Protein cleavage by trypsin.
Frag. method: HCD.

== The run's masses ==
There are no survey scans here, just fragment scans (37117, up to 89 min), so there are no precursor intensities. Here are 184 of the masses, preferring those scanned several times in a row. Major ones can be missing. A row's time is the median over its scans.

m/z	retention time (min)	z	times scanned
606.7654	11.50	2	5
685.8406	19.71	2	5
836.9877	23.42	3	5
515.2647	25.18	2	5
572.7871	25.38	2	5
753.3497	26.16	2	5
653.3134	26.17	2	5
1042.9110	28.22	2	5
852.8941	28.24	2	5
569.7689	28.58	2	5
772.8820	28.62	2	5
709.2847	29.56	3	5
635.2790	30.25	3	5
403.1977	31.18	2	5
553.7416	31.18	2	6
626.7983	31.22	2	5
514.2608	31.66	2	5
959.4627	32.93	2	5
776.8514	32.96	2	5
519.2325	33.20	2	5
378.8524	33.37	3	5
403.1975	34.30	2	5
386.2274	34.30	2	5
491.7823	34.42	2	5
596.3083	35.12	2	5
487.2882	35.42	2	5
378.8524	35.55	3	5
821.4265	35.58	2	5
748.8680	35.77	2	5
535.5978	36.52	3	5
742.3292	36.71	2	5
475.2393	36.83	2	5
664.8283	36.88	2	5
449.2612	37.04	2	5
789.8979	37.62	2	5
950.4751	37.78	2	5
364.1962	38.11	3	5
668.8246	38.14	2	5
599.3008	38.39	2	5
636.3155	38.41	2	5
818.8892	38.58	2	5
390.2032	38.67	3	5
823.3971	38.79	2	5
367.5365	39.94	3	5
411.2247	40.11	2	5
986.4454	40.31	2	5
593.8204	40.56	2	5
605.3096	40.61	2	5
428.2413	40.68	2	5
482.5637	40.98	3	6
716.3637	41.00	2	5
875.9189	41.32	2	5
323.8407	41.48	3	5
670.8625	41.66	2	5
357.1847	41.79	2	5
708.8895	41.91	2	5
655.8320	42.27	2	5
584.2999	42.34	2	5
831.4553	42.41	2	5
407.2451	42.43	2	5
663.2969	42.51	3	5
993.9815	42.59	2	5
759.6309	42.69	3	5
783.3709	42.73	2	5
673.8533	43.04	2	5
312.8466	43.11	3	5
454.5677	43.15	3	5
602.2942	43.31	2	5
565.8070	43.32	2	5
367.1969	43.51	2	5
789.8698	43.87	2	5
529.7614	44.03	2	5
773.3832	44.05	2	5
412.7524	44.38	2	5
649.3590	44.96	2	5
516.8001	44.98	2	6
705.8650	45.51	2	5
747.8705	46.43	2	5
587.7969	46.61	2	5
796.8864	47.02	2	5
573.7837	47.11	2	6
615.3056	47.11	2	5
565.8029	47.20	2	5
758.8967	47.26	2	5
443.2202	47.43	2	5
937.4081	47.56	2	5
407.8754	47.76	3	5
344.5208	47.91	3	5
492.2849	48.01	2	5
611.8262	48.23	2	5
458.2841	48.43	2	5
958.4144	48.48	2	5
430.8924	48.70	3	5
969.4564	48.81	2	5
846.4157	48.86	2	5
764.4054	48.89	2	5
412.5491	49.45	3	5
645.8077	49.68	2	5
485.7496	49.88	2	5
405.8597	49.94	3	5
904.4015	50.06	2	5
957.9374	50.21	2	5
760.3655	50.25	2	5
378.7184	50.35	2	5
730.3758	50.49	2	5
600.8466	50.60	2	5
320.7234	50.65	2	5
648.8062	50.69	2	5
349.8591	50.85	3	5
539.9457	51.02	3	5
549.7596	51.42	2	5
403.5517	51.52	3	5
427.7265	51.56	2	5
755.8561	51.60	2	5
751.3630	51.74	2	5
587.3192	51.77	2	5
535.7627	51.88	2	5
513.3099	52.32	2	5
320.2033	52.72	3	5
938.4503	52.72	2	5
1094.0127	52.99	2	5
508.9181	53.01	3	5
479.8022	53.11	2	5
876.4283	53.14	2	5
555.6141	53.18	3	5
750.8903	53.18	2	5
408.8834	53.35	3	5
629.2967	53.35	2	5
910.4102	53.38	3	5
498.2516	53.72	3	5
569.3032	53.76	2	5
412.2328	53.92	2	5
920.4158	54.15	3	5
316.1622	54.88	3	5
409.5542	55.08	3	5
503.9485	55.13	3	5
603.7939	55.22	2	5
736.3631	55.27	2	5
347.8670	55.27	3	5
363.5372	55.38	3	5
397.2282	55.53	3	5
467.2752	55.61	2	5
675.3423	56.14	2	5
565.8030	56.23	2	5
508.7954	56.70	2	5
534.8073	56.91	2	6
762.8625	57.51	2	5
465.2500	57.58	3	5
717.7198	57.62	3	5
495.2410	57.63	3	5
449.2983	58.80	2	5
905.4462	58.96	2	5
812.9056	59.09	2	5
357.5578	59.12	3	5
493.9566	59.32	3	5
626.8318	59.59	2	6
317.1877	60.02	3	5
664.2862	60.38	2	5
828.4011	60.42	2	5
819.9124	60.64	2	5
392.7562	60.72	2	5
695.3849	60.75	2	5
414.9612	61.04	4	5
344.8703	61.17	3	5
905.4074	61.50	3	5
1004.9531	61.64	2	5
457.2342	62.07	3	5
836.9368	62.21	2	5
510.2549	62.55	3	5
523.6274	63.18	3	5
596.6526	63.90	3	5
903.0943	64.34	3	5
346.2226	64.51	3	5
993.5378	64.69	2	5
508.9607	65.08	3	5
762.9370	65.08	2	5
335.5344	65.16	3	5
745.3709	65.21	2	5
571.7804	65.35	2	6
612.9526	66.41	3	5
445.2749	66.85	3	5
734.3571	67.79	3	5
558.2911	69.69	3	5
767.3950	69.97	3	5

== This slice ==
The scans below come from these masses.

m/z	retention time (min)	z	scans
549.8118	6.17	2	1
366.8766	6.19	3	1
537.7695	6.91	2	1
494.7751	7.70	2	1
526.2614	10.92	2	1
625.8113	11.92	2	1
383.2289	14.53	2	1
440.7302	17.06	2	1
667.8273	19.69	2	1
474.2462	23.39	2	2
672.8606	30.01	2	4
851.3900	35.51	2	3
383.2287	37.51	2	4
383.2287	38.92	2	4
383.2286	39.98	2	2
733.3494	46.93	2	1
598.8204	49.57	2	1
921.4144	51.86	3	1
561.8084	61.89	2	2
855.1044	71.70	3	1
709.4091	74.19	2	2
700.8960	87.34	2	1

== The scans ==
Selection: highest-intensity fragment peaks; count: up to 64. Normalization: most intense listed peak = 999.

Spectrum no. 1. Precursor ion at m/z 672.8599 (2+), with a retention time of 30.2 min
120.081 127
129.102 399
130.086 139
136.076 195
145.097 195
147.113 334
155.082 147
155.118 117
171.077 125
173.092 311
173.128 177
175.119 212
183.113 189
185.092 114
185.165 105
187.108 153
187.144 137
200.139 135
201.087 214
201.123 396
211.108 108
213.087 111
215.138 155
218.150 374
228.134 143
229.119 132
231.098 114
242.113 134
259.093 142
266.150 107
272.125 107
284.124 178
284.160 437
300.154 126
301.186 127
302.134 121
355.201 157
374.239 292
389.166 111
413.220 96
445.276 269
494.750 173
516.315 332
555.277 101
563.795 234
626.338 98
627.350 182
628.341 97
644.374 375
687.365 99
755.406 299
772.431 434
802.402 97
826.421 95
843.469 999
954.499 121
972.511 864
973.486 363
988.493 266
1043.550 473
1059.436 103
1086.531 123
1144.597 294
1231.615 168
Peptide: LSTAEAQQAAGVAK
ID confidence: 99%
Annotated peaks: 843.469 = y9; 972.511 = y10; 1043.550 = y11; 284.160 = b3-H2O; 772.431 = y8; 129.102 = y1-H2O; 201.123 = b2; 644.374 = y7; 218.150 = y2; 147.113 = y1; 516.315 = y6; 173.092 = internal-TA; 755.406 = y8-NH3; 1144.597 = y12; 374.239 = y4; 445.276 = y5; 563.795 = y12-H2O++; 201.087 = internal-AE; 145.097 = internal-TA-CO; 183.113 = b2-H2O; 627.350 = y7-NH3; 284.124 = internal-TAE-H2O; 173.128 = a2; 1231.615 = y13; 355.201 = b4-H2O; 155.082 = internal-TA-H2O; 228.134 = internal-AGV; 130.086 = y1-NH3; 200.139 = y2-H2O; 302.134 = internal-TAE; 954.499 = y10-H2O; 389.166 = internal-STAE; 272.125 = internal-AEA; 555.277 = b6-H2O

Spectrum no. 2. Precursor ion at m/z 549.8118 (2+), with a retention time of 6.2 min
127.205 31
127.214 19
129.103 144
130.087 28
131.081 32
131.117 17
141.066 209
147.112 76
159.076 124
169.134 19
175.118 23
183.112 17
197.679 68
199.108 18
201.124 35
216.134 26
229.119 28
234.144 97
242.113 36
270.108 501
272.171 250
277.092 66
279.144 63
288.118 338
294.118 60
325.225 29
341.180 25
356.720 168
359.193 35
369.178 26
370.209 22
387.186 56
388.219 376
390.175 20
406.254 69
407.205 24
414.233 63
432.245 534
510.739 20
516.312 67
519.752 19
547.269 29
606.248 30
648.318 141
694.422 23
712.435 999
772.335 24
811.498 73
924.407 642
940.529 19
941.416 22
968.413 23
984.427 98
Peptide: GTEVPVKPGSK
ID confidence: 99%
Annotated peaks: 712.435 = y7; 270.108 = b3-H2O; 388.219 = y4; 288.118 = b3; 141.066 = b2-H2O; 356.720 = y7++; 129.103 = y1-H2O; 159.076 = b2; 234.144 = y2; 147.112 = y1; 811.498 = y8; 406.254 = y8++; 516.312 = y5; 387.186 = b4; 242.113 = internal-PGS; 201.124 = internal-EV-CO; 359.193 = a4; 131.081 = a2; 325.225 = internal-PVK; 229.119 = internal-EV; 130.087 = y1-NH3; 369.178 = b4-H2O; 216.134 = y2-H2O; 694.422 = y7-H2O; 370.209 = y4-H2O

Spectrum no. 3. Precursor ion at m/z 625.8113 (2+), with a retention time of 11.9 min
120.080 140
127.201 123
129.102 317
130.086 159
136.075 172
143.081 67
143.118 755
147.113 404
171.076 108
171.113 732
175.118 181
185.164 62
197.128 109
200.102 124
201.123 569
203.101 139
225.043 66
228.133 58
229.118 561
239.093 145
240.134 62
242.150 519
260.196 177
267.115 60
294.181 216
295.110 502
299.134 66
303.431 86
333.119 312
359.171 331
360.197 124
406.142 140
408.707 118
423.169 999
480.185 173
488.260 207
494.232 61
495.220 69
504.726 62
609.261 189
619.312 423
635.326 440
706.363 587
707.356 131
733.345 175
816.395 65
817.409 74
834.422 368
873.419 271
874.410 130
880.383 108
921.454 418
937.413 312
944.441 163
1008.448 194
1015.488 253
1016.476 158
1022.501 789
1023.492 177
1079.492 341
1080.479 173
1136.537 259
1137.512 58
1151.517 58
Peptide: VETSQAFQNAR
ID confidence: 99%
Annotated peaks: 1022.501 = y9; 706.363 = y6; 201.123 = a2; 229.118 = b2; 635.326 = y5; 921.454 = y8; 834.422 = y7; 488.260 = y4; 175.118 = y1; 120.080 = immonium F; 360.197 = y3

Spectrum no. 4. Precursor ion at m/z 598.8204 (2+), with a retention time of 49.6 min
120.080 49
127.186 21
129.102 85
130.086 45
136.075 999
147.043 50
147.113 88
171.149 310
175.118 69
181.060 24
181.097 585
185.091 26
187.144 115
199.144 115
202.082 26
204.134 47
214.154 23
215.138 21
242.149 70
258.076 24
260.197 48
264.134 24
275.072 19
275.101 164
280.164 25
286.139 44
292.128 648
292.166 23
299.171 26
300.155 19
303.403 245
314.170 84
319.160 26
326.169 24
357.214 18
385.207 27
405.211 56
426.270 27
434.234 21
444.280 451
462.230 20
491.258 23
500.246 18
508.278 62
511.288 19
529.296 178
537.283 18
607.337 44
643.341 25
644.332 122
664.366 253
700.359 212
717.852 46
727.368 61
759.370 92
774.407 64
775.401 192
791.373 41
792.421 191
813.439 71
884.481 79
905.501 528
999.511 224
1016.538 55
Peptide: YQIQGYPSIK
ID confidence: 99%
Annotated peaks: 136.075 = immonium Y; 292.128 = b2; 905.501 = y8; 444.280 = y4; 664.366 = y6; 775.401 = y7-NH3; 792.421 = y7; 275.101 = b2-NH3; 147.113 = y1; 129.102 = y1-H2O; 242.149 = internal-QI; 774.407 = y7-H2O; 508.278 = y9-H2O++; 405.211 = b3; 1016.538 = y9-NH3; 260.197 = y2; 130.086 = y1-NH3; 607.337 = y5; 426.270 = y4-H2O; 185.091 = internal-PS; 299.171 = internal-IQG; 264.134 = a2; 214.154 = internal-QI-CO; 462.230 = internal-IQGY

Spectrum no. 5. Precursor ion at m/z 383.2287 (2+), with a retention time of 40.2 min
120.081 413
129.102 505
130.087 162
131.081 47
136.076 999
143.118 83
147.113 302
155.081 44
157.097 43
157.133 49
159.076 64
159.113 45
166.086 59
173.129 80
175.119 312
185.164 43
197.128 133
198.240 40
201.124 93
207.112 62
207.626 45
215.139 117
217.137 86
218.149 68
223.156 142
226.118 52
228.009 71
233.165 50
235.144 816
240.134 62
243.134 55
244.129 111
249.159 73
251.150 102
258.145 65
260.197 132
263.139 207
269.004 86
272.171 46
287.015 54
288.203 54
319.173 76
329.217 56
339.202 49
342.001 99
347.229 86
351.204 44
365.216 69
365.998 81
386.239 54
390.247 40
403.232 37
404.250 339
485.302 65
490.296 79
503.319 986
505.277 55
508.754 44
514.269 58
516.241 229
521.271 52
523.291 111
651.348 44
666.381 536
Peptide: VYVGSLK
ID confidence: 95%
Annotated peaks: 136.076 = immonium Y; 503.319 = y5; 235.144 = a2; 666.381 = y6; 129.102 = y1-H2O; 404.250 = y4; 147.113 = y1; 263.139 = b2; 130.087 = y1-NH3; 260.197 = y2; 244.129 = internal-VGS; 201.124 = internal-SL; 347.229 = y3; 173.129 = internal-SL-CO; 258.145 = internal-GSL; 240.134 = internal-GSL-H2O; 329.217 = y3-H2O; 386.239 = y4-H2O; 226.118 = internal-VGS-H2O; 157.097 = internal-VG

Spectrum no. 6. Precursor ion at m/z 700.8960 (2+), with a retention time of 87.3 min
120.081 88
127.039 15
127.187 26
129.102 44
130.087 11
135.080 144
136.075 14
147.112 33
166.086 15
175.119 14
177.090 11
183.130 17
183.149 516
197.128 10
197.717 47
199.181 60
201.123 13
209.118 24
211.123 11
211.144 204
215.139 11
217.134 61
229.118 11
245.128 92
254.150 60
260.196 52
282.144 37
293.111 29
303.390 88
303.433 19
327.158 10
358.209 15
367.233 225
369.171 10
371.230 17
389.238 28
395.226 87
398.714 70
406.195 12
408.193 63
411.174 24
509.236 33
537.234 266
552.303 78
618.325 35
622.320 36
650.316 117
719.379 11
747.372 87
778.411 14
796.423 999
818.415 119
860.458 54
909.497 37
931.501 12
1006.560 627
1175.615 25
Peptide: (-17.03)-QGLIPIPFYEIK
ID confidence: 99%
Annotated peaks: 796.423 = y6; 1006.560 = y8; 183.149 = internal-IP-CO; 537.234 = internal-PFYE; 367.233 = a4; 211.144 = internal-IP; 650.316 = internal-PFYEI; 245.128 = internal-PF; 120.081 = immonium F; 395.226 = b4; 747.372 = internal-PIPFYE; 552.303 = y4; 398.714 = y6++; 408.193 = internal-PFY; 217.134 = internal-PF-CO; 254.150 = a3; 260.196 = y2; 129.102 = y1-H2O; 282.144 = b3; 909.497 = y7; 618.325 = internal-PIPFY; 147.112 = y1; 293.111 = internal-YE; 389.238 = y3; 371.230 = y3-H2O; 358.209 = internal-IPF; 778.411 = y6-H2O; 136.075 = immonium Y; 406.195 = internal-YEI; 130.087 = y1-NH3

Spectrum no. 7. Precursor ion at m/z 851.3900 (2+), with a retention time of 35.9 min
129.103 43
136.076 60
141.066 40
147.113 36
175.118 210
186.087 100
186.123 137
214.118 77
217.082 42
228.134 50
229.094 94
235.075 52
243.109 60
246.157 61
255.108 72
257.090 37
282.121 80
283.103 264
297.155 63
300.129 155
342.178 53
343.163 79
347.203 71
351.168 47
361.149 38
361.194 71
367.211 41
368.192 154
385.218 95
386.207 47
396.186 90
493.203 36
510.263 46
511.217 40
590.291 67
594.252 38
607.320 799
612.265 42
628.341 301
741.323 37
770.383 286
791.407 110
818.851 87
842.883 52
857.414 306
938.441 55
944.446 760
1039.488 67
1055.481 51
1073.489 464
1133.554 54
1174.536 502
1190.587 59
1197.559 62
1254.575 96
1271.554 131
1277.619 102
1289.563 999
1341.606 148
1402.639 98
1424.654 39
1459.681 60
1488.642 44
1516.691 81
Peptide: no reliable match

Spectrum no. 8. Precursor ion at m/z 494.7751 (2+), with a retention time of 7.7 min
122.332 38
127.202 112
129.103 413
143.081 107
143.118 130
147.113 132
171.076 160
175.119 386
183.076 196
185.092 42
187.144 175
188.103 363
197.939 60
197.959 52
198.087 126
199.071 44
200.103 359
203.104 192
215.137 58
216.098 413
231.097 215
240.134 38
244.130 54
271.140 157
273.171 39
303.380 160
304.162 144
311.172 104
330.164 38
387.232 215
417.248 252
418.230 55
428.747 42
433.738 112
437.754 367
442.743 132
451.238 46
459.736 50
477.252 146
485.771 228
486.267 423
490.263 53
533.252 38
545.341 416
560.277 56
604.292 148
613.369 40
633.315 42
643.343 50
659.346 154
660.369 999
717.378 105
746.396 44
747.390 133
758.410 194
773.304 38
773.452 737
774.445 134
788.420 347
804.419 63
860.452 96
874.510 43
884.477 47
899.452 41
Peptide: NTLDKIER
ID confidence: 99%
Annotated peaks: 660.369 = y5; 773.452 = y6; 545.341 = y4; 216.098 = b2; 175.119 = y1; 437.754 = y7++; 188.103 = a2; 417.248 = y3; 485.771 = precursor-H2O++; 387.232 = y6++; 187.144 = internal-TL-CO; 304.162 = y2; 198.087 = b2-H2O; 311.172 = b3-H2O; 215.137 = internal-TL; 244.130 = internal-DK; 643.343 = y5-NH3; 199.071 = b2-NH3; 428.747 = y7-H2O++; 273.171 = y4++; 330.164 = internal-TLD

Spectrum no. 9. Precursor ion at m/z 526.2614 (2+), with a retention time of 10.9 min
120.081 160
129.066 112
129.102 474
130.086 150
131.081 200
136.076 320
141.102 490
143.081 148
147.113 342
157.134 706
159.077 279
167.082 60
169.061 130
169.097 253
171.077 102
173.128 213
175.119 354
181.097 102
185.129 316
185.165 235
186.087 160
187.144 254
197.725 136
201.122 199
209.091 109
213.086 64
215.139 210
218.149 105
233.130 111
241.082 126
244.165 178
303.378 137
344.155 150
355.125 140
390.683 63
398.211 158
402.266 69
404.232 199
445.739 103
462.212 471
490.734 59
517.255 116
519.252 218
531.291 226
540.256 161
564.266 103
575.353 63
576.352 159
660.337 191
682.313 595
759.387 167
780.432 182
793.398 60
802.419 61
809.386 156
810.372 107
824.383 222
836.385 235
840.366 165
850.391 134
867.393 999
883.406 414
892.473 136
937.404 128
Peptide: ALGQYDSAAR
ID confidence: 99%
Annotated peaks: 867.393 = y8; 157.134 = a2; 682.313 = y6; 175.119 = y1; 136.076 = immonium Y; 185.129 = b2; 519.252 = y5; 517.255 = precursor-H2O++; 810.372 = y7

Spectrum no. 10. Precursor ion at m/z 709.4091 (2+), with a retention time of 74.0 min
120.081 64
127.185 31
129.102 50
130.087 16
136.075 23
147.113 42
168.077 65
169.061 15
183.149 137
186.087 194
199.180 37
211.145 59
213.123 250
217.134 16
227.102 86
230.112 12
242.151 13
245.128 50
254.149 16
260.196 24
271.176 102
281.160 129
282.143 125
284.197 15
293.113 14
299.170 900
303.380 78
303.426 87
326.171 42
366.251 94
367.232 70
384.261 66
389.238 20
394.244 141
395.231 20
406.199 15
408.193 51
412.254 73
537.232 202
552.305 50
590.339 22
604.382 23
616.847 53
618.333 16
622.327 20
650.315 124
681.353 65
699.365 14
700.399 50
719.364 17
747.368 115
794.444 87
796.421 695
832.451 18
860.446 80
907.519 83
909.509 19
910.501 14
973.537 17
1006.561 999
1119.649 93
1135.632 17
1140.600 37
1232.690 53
Relative to scan 6, this peptide measures about 17.03 Da heavier. Shared peaks include that scan's y1, y2, y3, y4, y6, y7 and y8. Shifted by that mass: scan 6's b3 to 299.170, b4 to 412.254.
Peptide: QGLIPIPFYEIK
ID confidence: 99%
Annotated peaks: 1006.561 = y8; 299.170 = b3; 796.421 = y6; 537.232 = internal-PFYE; 186.087 = b2; 394.244 = b4-H2O; 183.149 = internal-IP-CO; 281.160 = b3-H2O; 282.143 = b3-NH3; 650.315 = internal-PFYEI; 747.368 = internal-PIPFYE; 271.176 = a3; 1119.649 = y9; 412.254 = b4; 384.261 = a4; 168.077 = b2-H2O; 681.353 = y5-H2O; 120.081 = immonium F; 211.145 = internal-IP; 408.193 = internal-PFY; 552.305 = y4; 700.399 = precursor-H2O++; 245.128 = internal-PF; 129.102 = y1-H2O; 147.113 = y1; 1140.600 = b10-H2O; 260.196 = y2; 604.382 = b6-H2O; 136.075 = immonium Y; 395.231 = b4-NH3; 389.238 = y3; 909.509 = y7; 217.134 = internal-PF-CO; 130.087 = y1-NH3; 284.197 = internal-GLI; 406.199 = internal-YEI; 169.061 = b2-NH3; 293.113 = internal-YE; 699.365 = y5
Probably mixed in: VSPEVLLYELTR (2+), giving 794.444 = y6; 907.519 = y7; 1135.632 = y9; 1232.690 = y10

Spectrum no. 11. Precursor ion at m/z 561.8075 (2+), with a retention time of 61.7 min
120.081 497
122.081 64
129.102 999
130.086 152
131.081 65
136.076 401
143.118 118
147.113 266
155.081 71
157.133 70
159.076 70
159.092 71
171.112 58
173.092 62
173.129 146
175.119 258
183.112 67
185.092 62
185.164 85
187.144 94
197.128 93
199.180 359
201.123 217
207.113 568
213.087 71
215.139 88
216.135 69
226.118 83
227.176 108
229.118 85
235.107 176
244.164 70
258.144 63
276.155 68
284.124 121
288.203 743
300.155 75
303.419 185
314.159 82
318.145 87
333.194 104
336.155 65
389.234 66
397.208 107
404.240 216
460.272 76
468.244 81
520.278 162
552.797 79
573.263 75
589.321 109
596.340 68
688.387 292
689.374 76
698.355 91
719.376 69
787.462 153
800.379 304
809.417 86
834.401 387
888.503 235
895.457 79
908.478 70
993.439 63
Peptide: SFTVVEAIEK
ID confidence: 99%
Annotated peaks: 129.102 = y1-H2O; 207.113 = a2; 120.081 = immonium F; 688.387 = y6; 147.113 = y1; 888.503 = y8; 235.107 = b2; 787.462 = y7; 130.086 = y1-NH3; 589.321 = y5; 318.145 = b3-H2O; 552.797 = precursor-H2O++; 460.272 = y4; 300.155 = internal-VEA; 276.155 = y2; 389.234 = y3; 336.155 = b3; 258.144 = y2-H2O

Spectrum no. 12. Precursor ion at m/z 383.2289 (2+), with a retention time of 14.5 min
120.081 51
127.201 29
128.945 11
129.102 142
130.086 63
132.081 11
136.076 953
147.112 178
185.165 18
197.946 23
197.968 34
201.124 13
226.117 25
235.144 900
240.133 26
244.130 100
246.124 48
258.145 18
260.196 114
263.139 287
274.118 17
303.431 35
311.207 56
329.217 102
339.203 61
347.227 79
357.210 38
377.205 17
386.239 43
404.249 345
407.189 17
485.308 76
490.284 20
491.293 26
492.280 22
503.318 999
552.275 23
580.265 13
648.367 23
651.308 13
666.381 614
Same precursor as scan 5, but 26 min earlier. The peaks in common include that scan's b2, y1, y2, y3, y4, y5 and y6.
Peptide: VYVGSLK
ID confidence: 95%
Annotated peaks: 503.318 = y5; 136.076 = immonium Y; 235.144 = a2; 666.381 = y6; 404.249 = y4; 263.139 = b2; 147.112 = y1; 129.102 = y1-H2O; 260.196 = y2; 329.217 = y3-H2O; 244.130 = internal-VGS; 347.227 = y3; 485.308 = y5-H2O; 130.086 = y1-NH3; 386.239 = y4-H2O; 357.210 = internal-VGSL; 240.133 = internal-GSL-H2O; 226.117 = internal-VGS-H2O; 648.367 = y6-H2O; 258.145 = internal-GSL; 407.189 = internal-YVGS; 201.124 = internal-SL

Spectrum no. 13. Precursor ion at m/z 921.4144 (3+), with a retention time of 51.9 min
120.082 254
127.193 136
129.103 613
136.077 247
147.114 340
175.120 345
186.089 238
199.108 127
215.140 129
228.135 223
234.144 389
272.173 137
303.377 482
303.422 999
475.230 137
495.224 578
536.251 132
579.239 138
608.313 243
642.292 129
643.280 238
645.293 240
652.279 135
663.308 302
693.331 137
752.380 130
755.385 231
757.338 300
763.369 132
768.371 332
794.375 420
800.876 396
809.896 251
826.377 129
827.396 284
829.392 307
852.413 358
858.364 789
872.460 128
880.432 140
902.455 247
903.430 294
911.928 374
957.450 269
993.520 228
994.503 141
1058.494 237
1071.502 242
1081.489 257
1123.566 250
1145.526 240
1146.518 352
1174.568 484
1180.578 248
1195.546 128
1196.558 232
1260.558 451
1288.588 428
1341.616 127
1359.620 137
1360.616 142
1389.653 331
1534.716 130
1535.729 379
Peptide: none found

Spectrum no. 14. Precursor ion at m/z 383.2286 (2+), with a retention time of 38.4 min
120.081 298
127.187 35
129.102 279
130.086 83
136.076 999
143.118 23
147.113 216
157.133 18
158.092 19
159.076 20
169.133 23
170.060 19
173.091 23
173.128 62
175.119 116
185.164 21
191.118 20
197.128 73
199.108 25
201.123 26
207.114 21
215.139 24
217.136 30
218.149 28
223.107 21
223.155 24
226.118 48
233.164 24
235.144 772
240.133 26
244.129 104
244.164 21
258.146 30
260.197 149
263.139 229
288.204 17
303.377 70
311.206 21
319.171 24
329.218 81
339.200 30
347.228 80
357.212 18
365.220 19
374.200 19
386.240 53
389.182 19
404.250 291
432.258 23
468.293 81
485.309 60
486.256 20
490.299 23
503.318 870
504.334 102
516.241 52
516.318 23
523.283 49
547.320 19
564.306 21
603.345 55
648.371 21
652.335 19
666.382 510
Same precursor as scan 5, but 2 min earlier. The peaks in common include that scan's b2, y1, y2, y3, y4, y5 and y6.
Peptide: VYVGSLK
ID confidence: 98%
Annotated peaks: 136.076 = immonium Y; 503.318 = y5; 235.144 = a2; 666.382 = y6; 404.250 = y4; 129.102 = y1-H2O; 263.139 = b2; 147.113 = y1; 260.197 = y2; 244.129 = internal-VGS; 130.086 = y1-NH3; 329.218 = y3-H2O; 347.228 = y3; 173.128 = internal-SL-CO; 485.309 = y5-H2O; 386.240 = y4-H2O; 226.118 = internal-VGS-H2O; 258.146 = internal-GSL; 240.133 = internal-GSL-H2O; 201.123 = internal-SL; 648.371 = y6-H2O; 357.212 = internal-VGSL

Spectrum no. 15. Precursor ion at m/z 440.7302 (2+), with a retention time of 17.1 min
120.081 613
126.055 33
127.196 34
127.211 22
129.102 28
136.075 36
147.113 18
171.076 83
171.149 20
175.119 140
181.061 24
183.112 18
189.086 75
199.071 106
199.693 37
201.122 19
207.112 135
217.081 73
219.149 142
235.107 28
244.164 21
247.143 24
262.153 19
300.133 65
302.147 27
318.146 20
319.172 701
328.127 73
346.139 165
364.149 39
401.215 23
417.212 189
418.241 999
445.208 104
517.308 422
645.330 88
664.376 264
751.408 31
Peptide: ESFVVGSR
ID confidence: 99%
Annotated peaks: 418.241 = y4; 319.172 = y3; 120.081 = immonium F; 517.308 = y5; 664.376 = y6; 346.139 = b3-H2O; 219.149 = internal-FV-CO; 175.119 = y1; 207.112 = internal-SF-CO; 199.071 = b2-H2O; 445.208 = b4-H2O; 189.086 = a2; 217.081 = b2; 364.149 = b3; 751.408 = y7; 235.107 = internal-SF; 302.147 = y3-NH3; 247.143 = internal-FV; 401.215 = y4-NH3; 262.153 = y2

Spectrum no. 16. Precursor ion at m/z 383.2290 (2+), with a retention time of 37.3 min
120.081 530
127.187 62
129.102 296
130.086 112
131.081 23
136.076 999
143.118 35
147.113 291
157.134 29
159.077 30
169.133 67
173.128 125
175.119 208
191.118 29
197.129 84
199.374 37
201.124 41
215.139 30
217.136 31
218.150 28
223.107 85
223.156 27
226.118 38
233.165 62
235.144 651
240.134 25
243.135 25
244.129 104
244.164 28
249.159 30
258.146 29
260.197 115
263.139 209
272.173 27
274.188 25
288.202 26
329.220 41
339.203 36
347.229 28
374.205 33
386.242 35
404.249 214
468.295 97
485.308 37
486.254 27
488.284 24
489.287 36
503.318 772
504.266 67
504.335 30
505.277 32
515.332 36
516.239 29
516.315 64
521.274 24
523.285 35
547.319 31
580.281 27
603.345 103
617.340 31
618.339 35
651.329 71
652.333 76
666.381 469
The same precursor as scan 12, but 23 min later. Shared peaks include scan 12's b2, y1, y2, y3, y4, y5 and y6.
Peptide: VYVGSLK
ID confidence: 95%
Annotated peaks: 136.076 = immonium Y; 503.318 = y5; 235.144 = a2; 666.381 = y6; 129.102 = y1-H2O; 147.113 = y1; 404.249 = y4; 263.139 = b2; 173.128 = internal-SL-CO; 260.197 = y2; 130.086 = y1-NH3; 244.129 = internal-VGS; 201.124 = internal-SL; 329.220 = y3-H2O; 226.118 = internal-VGS-H2O; 485.308 = y5-H2O; 386.242 = y4-H2O; 258.146 = internal-GSL; 347.229 = y3; 240.134 = internal-GSL-H2O

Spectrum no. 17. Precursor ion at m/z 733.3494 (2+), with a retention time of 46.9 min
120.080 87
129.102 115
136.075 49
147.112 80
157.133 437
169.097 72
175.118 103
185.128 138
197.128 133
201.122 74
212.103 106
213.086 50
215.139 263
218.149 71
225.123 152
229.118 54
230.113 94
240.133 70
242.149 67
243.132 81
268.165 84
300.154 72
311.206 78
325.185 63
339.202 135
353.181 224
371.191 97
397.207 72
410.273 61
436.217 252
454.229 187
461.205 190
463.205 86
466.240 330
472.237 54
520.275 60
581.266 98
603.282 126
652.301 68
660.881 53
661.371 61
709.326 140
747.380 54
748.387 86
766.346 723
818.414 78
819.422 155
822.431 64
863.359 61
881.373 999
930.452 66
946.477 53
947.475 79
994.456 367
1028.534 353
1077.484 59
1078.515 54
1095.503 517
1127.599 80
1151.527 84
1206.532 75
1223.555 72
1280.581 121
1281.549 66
Peptide: ELQTLDGGADSGFR
ID confidence: 99%
Annotated peaks: 881.373 = y9; 766.346 = y8; 1095.503 = y11; 994.456 = y10; 466.240 = y4; 215.139 = a2; 353.181 = b3-H2O; 454.229 = b4-H2O; 225.123 = b2-H2O; 709.326 = y7; 603.282 = y12-H2O++; 212.103 = internal-QT-H2O; 175.118 = y1; 581.266 = y5; 371.191 = b3; 230.113 = internal-QT; 120.080 = immonium F; 243.132 = b2; 1206.532 = y12-NH3; 201.122 = internal-LD-CO; 1223.555 = y12; 652.301 = y6; 242.149 = internal-LQ; 863.359 = y9-H2O; 1077.484 = y11-H2O; 472.237 = b4; 229.118 = internal-LD

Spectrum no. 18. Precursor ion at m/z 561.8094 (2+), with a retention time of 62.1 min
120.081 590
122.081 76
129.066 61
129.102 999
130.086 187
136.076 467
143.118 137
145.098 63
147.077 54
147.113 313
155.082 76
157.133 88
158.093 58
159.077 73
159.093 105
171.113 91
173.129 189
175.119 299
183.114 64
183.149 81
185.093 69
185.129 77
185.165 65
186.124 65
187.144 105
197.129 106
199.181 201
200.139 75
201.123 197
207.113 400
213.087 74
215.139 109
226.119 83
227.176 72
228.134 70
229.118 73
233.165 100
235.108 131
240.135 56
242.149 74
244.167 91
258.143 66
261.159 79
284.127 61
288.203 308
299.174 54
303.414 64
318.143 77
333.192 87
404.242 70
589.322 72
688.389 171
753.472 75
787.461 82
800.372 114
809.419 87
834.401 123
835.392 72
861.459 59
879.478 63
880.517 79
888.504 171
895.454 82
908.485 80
The same precursor as scan 11 and at about the same time. Recurring here: scan 11's b2, y1, y5, y6, y7 and y8.
Peptide: SFTVVEAIEK
ID confidence: 99%
Annotated peaks: 129.102 = y1-H2O; 120.081 = immonium F; 207.113 = a2; 147.113 = y1; 130.086 = y1-NH3; 888.504 = y8; 688.389 = y6; 235.108 = b2; 787.461 = y7; 318.143 = b3-H2O; 589.322 = y5; 258.143 = y2-H2O

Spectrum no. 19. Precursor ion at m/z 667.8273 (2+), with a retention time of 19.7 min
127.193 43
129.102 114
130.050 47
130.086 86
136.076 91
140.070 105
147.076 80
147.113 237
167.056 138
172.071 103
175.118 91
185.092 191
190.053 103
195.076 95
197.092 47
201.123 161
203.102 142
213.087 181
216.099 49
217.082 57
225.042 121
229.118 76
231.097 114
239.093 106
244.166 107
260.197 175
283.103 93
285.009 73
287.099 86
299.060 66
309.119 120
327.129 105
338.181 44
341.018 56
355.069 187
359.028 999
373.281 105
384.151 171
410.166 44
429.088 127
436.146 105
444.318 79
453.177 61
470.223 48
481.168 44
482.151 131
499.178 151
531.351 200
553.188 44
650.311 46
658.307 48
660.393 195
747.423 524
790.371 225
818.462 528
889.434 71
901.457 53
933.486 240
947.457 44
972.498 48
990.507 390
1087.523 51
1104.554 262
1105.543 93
Peptide: ETNGDASESALLK
ID confidence: 99%
Annotated peaks: 818.462 = y8; 747.423 = y7; 990.507 = y10; 1104.554 = y11; 933.486 = y9; 147.113 = y1; 531.351 = y5; 660.393 = y6; 213.087 = b2-H2O; 260.197 = y2; 384.151 = b4-H2O; 499.178 = b5-H2O; 203.102 = a2; 231.097 = b2; 129.102 = y1-H2O; 373.281 = y3; 327.129 = b3-H2O; 172.071 = internal-NG; 287.099 = internal-NGD; 130.086 = y1-NH3; 444.318 = y4; 217.082 = internal-SE; 1087.523 = y11-NH3; 216.099 = internal-TN; 972.498 = y10-H2O

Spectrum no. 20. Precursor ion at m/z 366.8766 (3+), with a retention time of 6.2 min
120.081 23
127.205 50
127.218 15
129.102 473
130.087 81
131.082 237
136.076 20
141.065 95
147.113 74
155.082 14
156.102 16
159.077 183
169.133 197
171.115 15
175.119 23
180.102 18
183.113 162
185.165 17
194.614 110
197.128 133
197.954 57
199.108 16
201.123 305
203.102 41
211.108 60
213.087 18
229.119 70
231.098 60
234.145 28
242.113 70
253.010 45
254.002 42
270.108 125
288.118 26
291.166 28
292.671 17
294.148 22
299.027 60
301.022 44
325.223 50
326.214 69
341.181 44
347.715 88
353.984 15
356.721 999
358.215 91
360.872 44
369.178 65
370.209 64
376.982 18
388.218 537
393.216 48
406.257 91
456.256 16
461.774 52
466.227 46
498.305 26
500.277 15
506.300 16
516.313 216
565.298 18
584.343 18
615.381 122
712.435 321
Same neutral mass as scan 2, at another charge and at about the same time. The peaks in common include scan 2's b3, y1, y2, y4, y5, y7, y7++ and y8++.
Peptide: GTEVPVKPGSK
ID confidence: 99%
Annotated peaks: 356.721 = y7++; 388.218 = y4; 129.102 = y1-H2O; 712.435 = y7; 201.123 = internal-EV-CO; 131.082 = a2; 516.313 = y5; 169.133 = internal-VP-CO; 159.077 = b2; 197.128 = internal-VP; 270.108 = b3-H2O; 615.381 = y6; 194.614 = y4++; 141.065 = b2-H2O; 406.257 = y8++; 347.715 = y7-H2O++; 130.087 = y1-NH3; 147.113 = y1; 242.113 = internal-PGS; 229.119 = internal-EV; 369.178 = b4-H2O; 370.209 = y4-H2O; 211.108 = internal-EV-H2O; 231.098 = internal-TE; 461.774 = y9-H2O++; 325.223 = internal-PVK; 466.227 = b5-H2O; 360.872 = precursor-H2O+++; 203.102 = internal-TE-CO; 291.166 = y3; 234.145 = y2; 288.118 = b3; 498.305 = y5-H2O; 565.298 = b6-H2O; 213.087 = internal-TE-H2O; 155.082 = internal-PG

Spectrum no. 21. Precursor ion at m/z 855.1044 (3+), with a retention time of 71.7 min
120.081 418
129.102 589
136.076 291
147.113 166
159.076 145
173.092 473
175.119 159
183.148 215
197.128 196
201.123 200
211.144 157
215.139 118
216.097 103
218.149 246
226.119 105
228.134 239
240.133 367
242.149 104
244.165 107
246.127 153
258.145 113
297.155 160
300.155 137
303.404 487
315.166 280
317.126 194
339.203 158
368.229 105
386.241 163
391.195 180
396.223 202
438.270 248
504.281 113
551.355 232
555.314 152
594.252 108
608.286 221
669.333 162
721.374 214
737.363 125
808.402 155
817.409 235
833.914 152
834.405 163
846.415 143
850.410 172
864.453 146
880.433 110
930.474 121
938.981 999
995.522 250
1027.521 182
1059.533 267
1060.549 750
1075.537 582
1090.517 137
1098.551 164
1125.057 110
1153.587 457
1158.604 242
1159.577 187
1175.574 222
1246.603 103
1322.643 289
Peptide: GTVGVC(+57.02)LPLSEKFDPLELSSTDAK
ID confidence: 99%
Annotated peaks: 938.981 = y17++; 1060.549 = y10; 129.102 = y1-H2O; 1075.537 = y19++; 1153.587 = y21++; 120.081 = immonium F; 240.133 = b3-H2O; 1322.643 = y12; 315.166 = b4; 995.522 = y18++; 218.149 = y2; 1175.574 = y11; 608.286 = y6; 183.148 = internal-LP-CO; 721.374 = y7; 396.223 = b5-H2O; 201.123 = y2-NH3; 317.126 = internal-GVC(+57.02); 391.195 = internal-KFD; 850.410 = y8; 147.113 = y1; 669.333 = b7-H2O; 297.155 = b4-H2O; 211.144 = internal-LP; 833.914 = y15++; 555.314 = internal-PLSEK; 159.076 = b2; 930.474 = y17-NH3++; 258.145 = b3

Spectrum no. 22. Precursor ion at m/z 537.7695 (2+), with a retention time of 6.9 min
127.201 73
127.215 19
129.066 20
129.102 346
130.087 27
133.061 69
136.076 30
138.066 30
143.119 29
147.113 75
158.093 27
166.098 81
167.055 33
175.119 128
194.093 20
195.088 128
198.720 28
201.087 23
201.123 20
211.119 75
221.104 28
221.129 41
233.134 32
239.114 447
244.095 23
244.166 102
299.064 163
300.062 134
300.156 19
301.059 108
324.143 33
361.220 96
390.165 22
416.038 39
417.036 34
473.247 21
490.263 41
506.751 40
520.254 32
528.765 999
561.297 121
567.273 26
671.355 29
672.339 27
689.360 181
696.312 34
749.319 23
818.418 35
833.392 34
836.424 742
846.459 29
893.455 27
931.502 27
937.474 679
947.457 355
Peptide: HTFQAEVSR
ID confidence: 99%
Annotated peaks: 528.765 = precursor-H2O++; 836.424 = y7; 937.474 = y8; 239.114 = b2; 689.360 = y6; 175.119 = y1; 561.297 = y5; 361.220 = y3; 211.119 = a2; 490.263 = y4; 818.418 = y7-H2O; 696.312 = b6-H2O; 671.355 = y6-H2O; 221.104 = b2-H2O; 672.339 = y6-NH3; 158.093 = y1-NH3; 567.273 = b5-H2O; 201.087 = internal-AE; 300.156 = internal-AEV

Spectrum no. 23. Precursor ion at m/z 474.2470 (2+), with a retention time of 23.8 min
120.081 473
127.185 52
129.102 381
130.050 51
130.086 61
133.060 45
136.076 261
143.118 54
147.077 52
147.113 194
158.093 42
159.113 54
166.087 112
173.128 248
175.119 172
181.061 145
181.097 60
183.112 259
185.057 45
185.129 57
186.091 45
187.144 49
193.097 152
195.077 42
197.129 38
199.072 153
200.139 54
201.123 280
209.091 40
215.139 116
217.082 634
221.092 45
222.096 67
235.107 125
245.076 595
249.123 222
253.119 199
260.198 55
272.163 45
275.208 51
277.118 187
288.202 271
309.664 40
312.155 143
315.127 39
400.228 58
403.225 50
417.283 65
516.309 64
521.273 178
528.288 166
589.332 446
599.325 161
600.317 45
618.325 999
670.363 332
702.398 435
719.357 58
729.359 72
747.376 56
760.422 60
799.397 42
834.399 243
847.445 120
Peptide: none found

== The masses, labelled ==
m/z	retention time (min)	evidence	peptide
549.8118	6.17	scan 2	GTEVPVKPGSK
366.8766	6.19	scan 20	GTEVPVKPGSK
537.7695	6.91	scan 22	HTFQAEVSR
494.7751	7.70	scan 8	NTLDKIER
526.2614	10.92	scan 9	ALGQYDSAAR
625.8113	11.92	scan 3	VETSQAFQNAR
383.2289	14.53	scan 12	VYVGSLK
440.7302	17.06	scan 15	ESFVVGSR
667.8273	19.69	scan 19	ETNGDASESALLK
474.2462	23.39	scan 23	unknown
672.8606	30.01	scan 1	LSTAEAQQAAGVAK
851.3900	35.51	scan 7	unknown
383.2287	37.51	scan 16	VYVGSLK
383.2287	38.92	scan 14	VYVGSLK
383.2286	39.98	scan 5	VYVGSLK
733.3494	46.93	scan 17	ELQTLDGGADSGFR
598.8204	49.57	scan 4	YQIQGYPSIK
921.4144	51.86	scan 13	unknown
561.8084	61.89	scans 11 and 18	SFTVVEAIEK
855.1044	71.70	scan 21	GTVGVC(+57.02)LPLSEKFDPLELSSTDAK
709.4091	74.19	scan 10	QGLIPIPFYEIK
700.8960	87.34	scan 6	(-17.03)-QGLIPIPFYEIK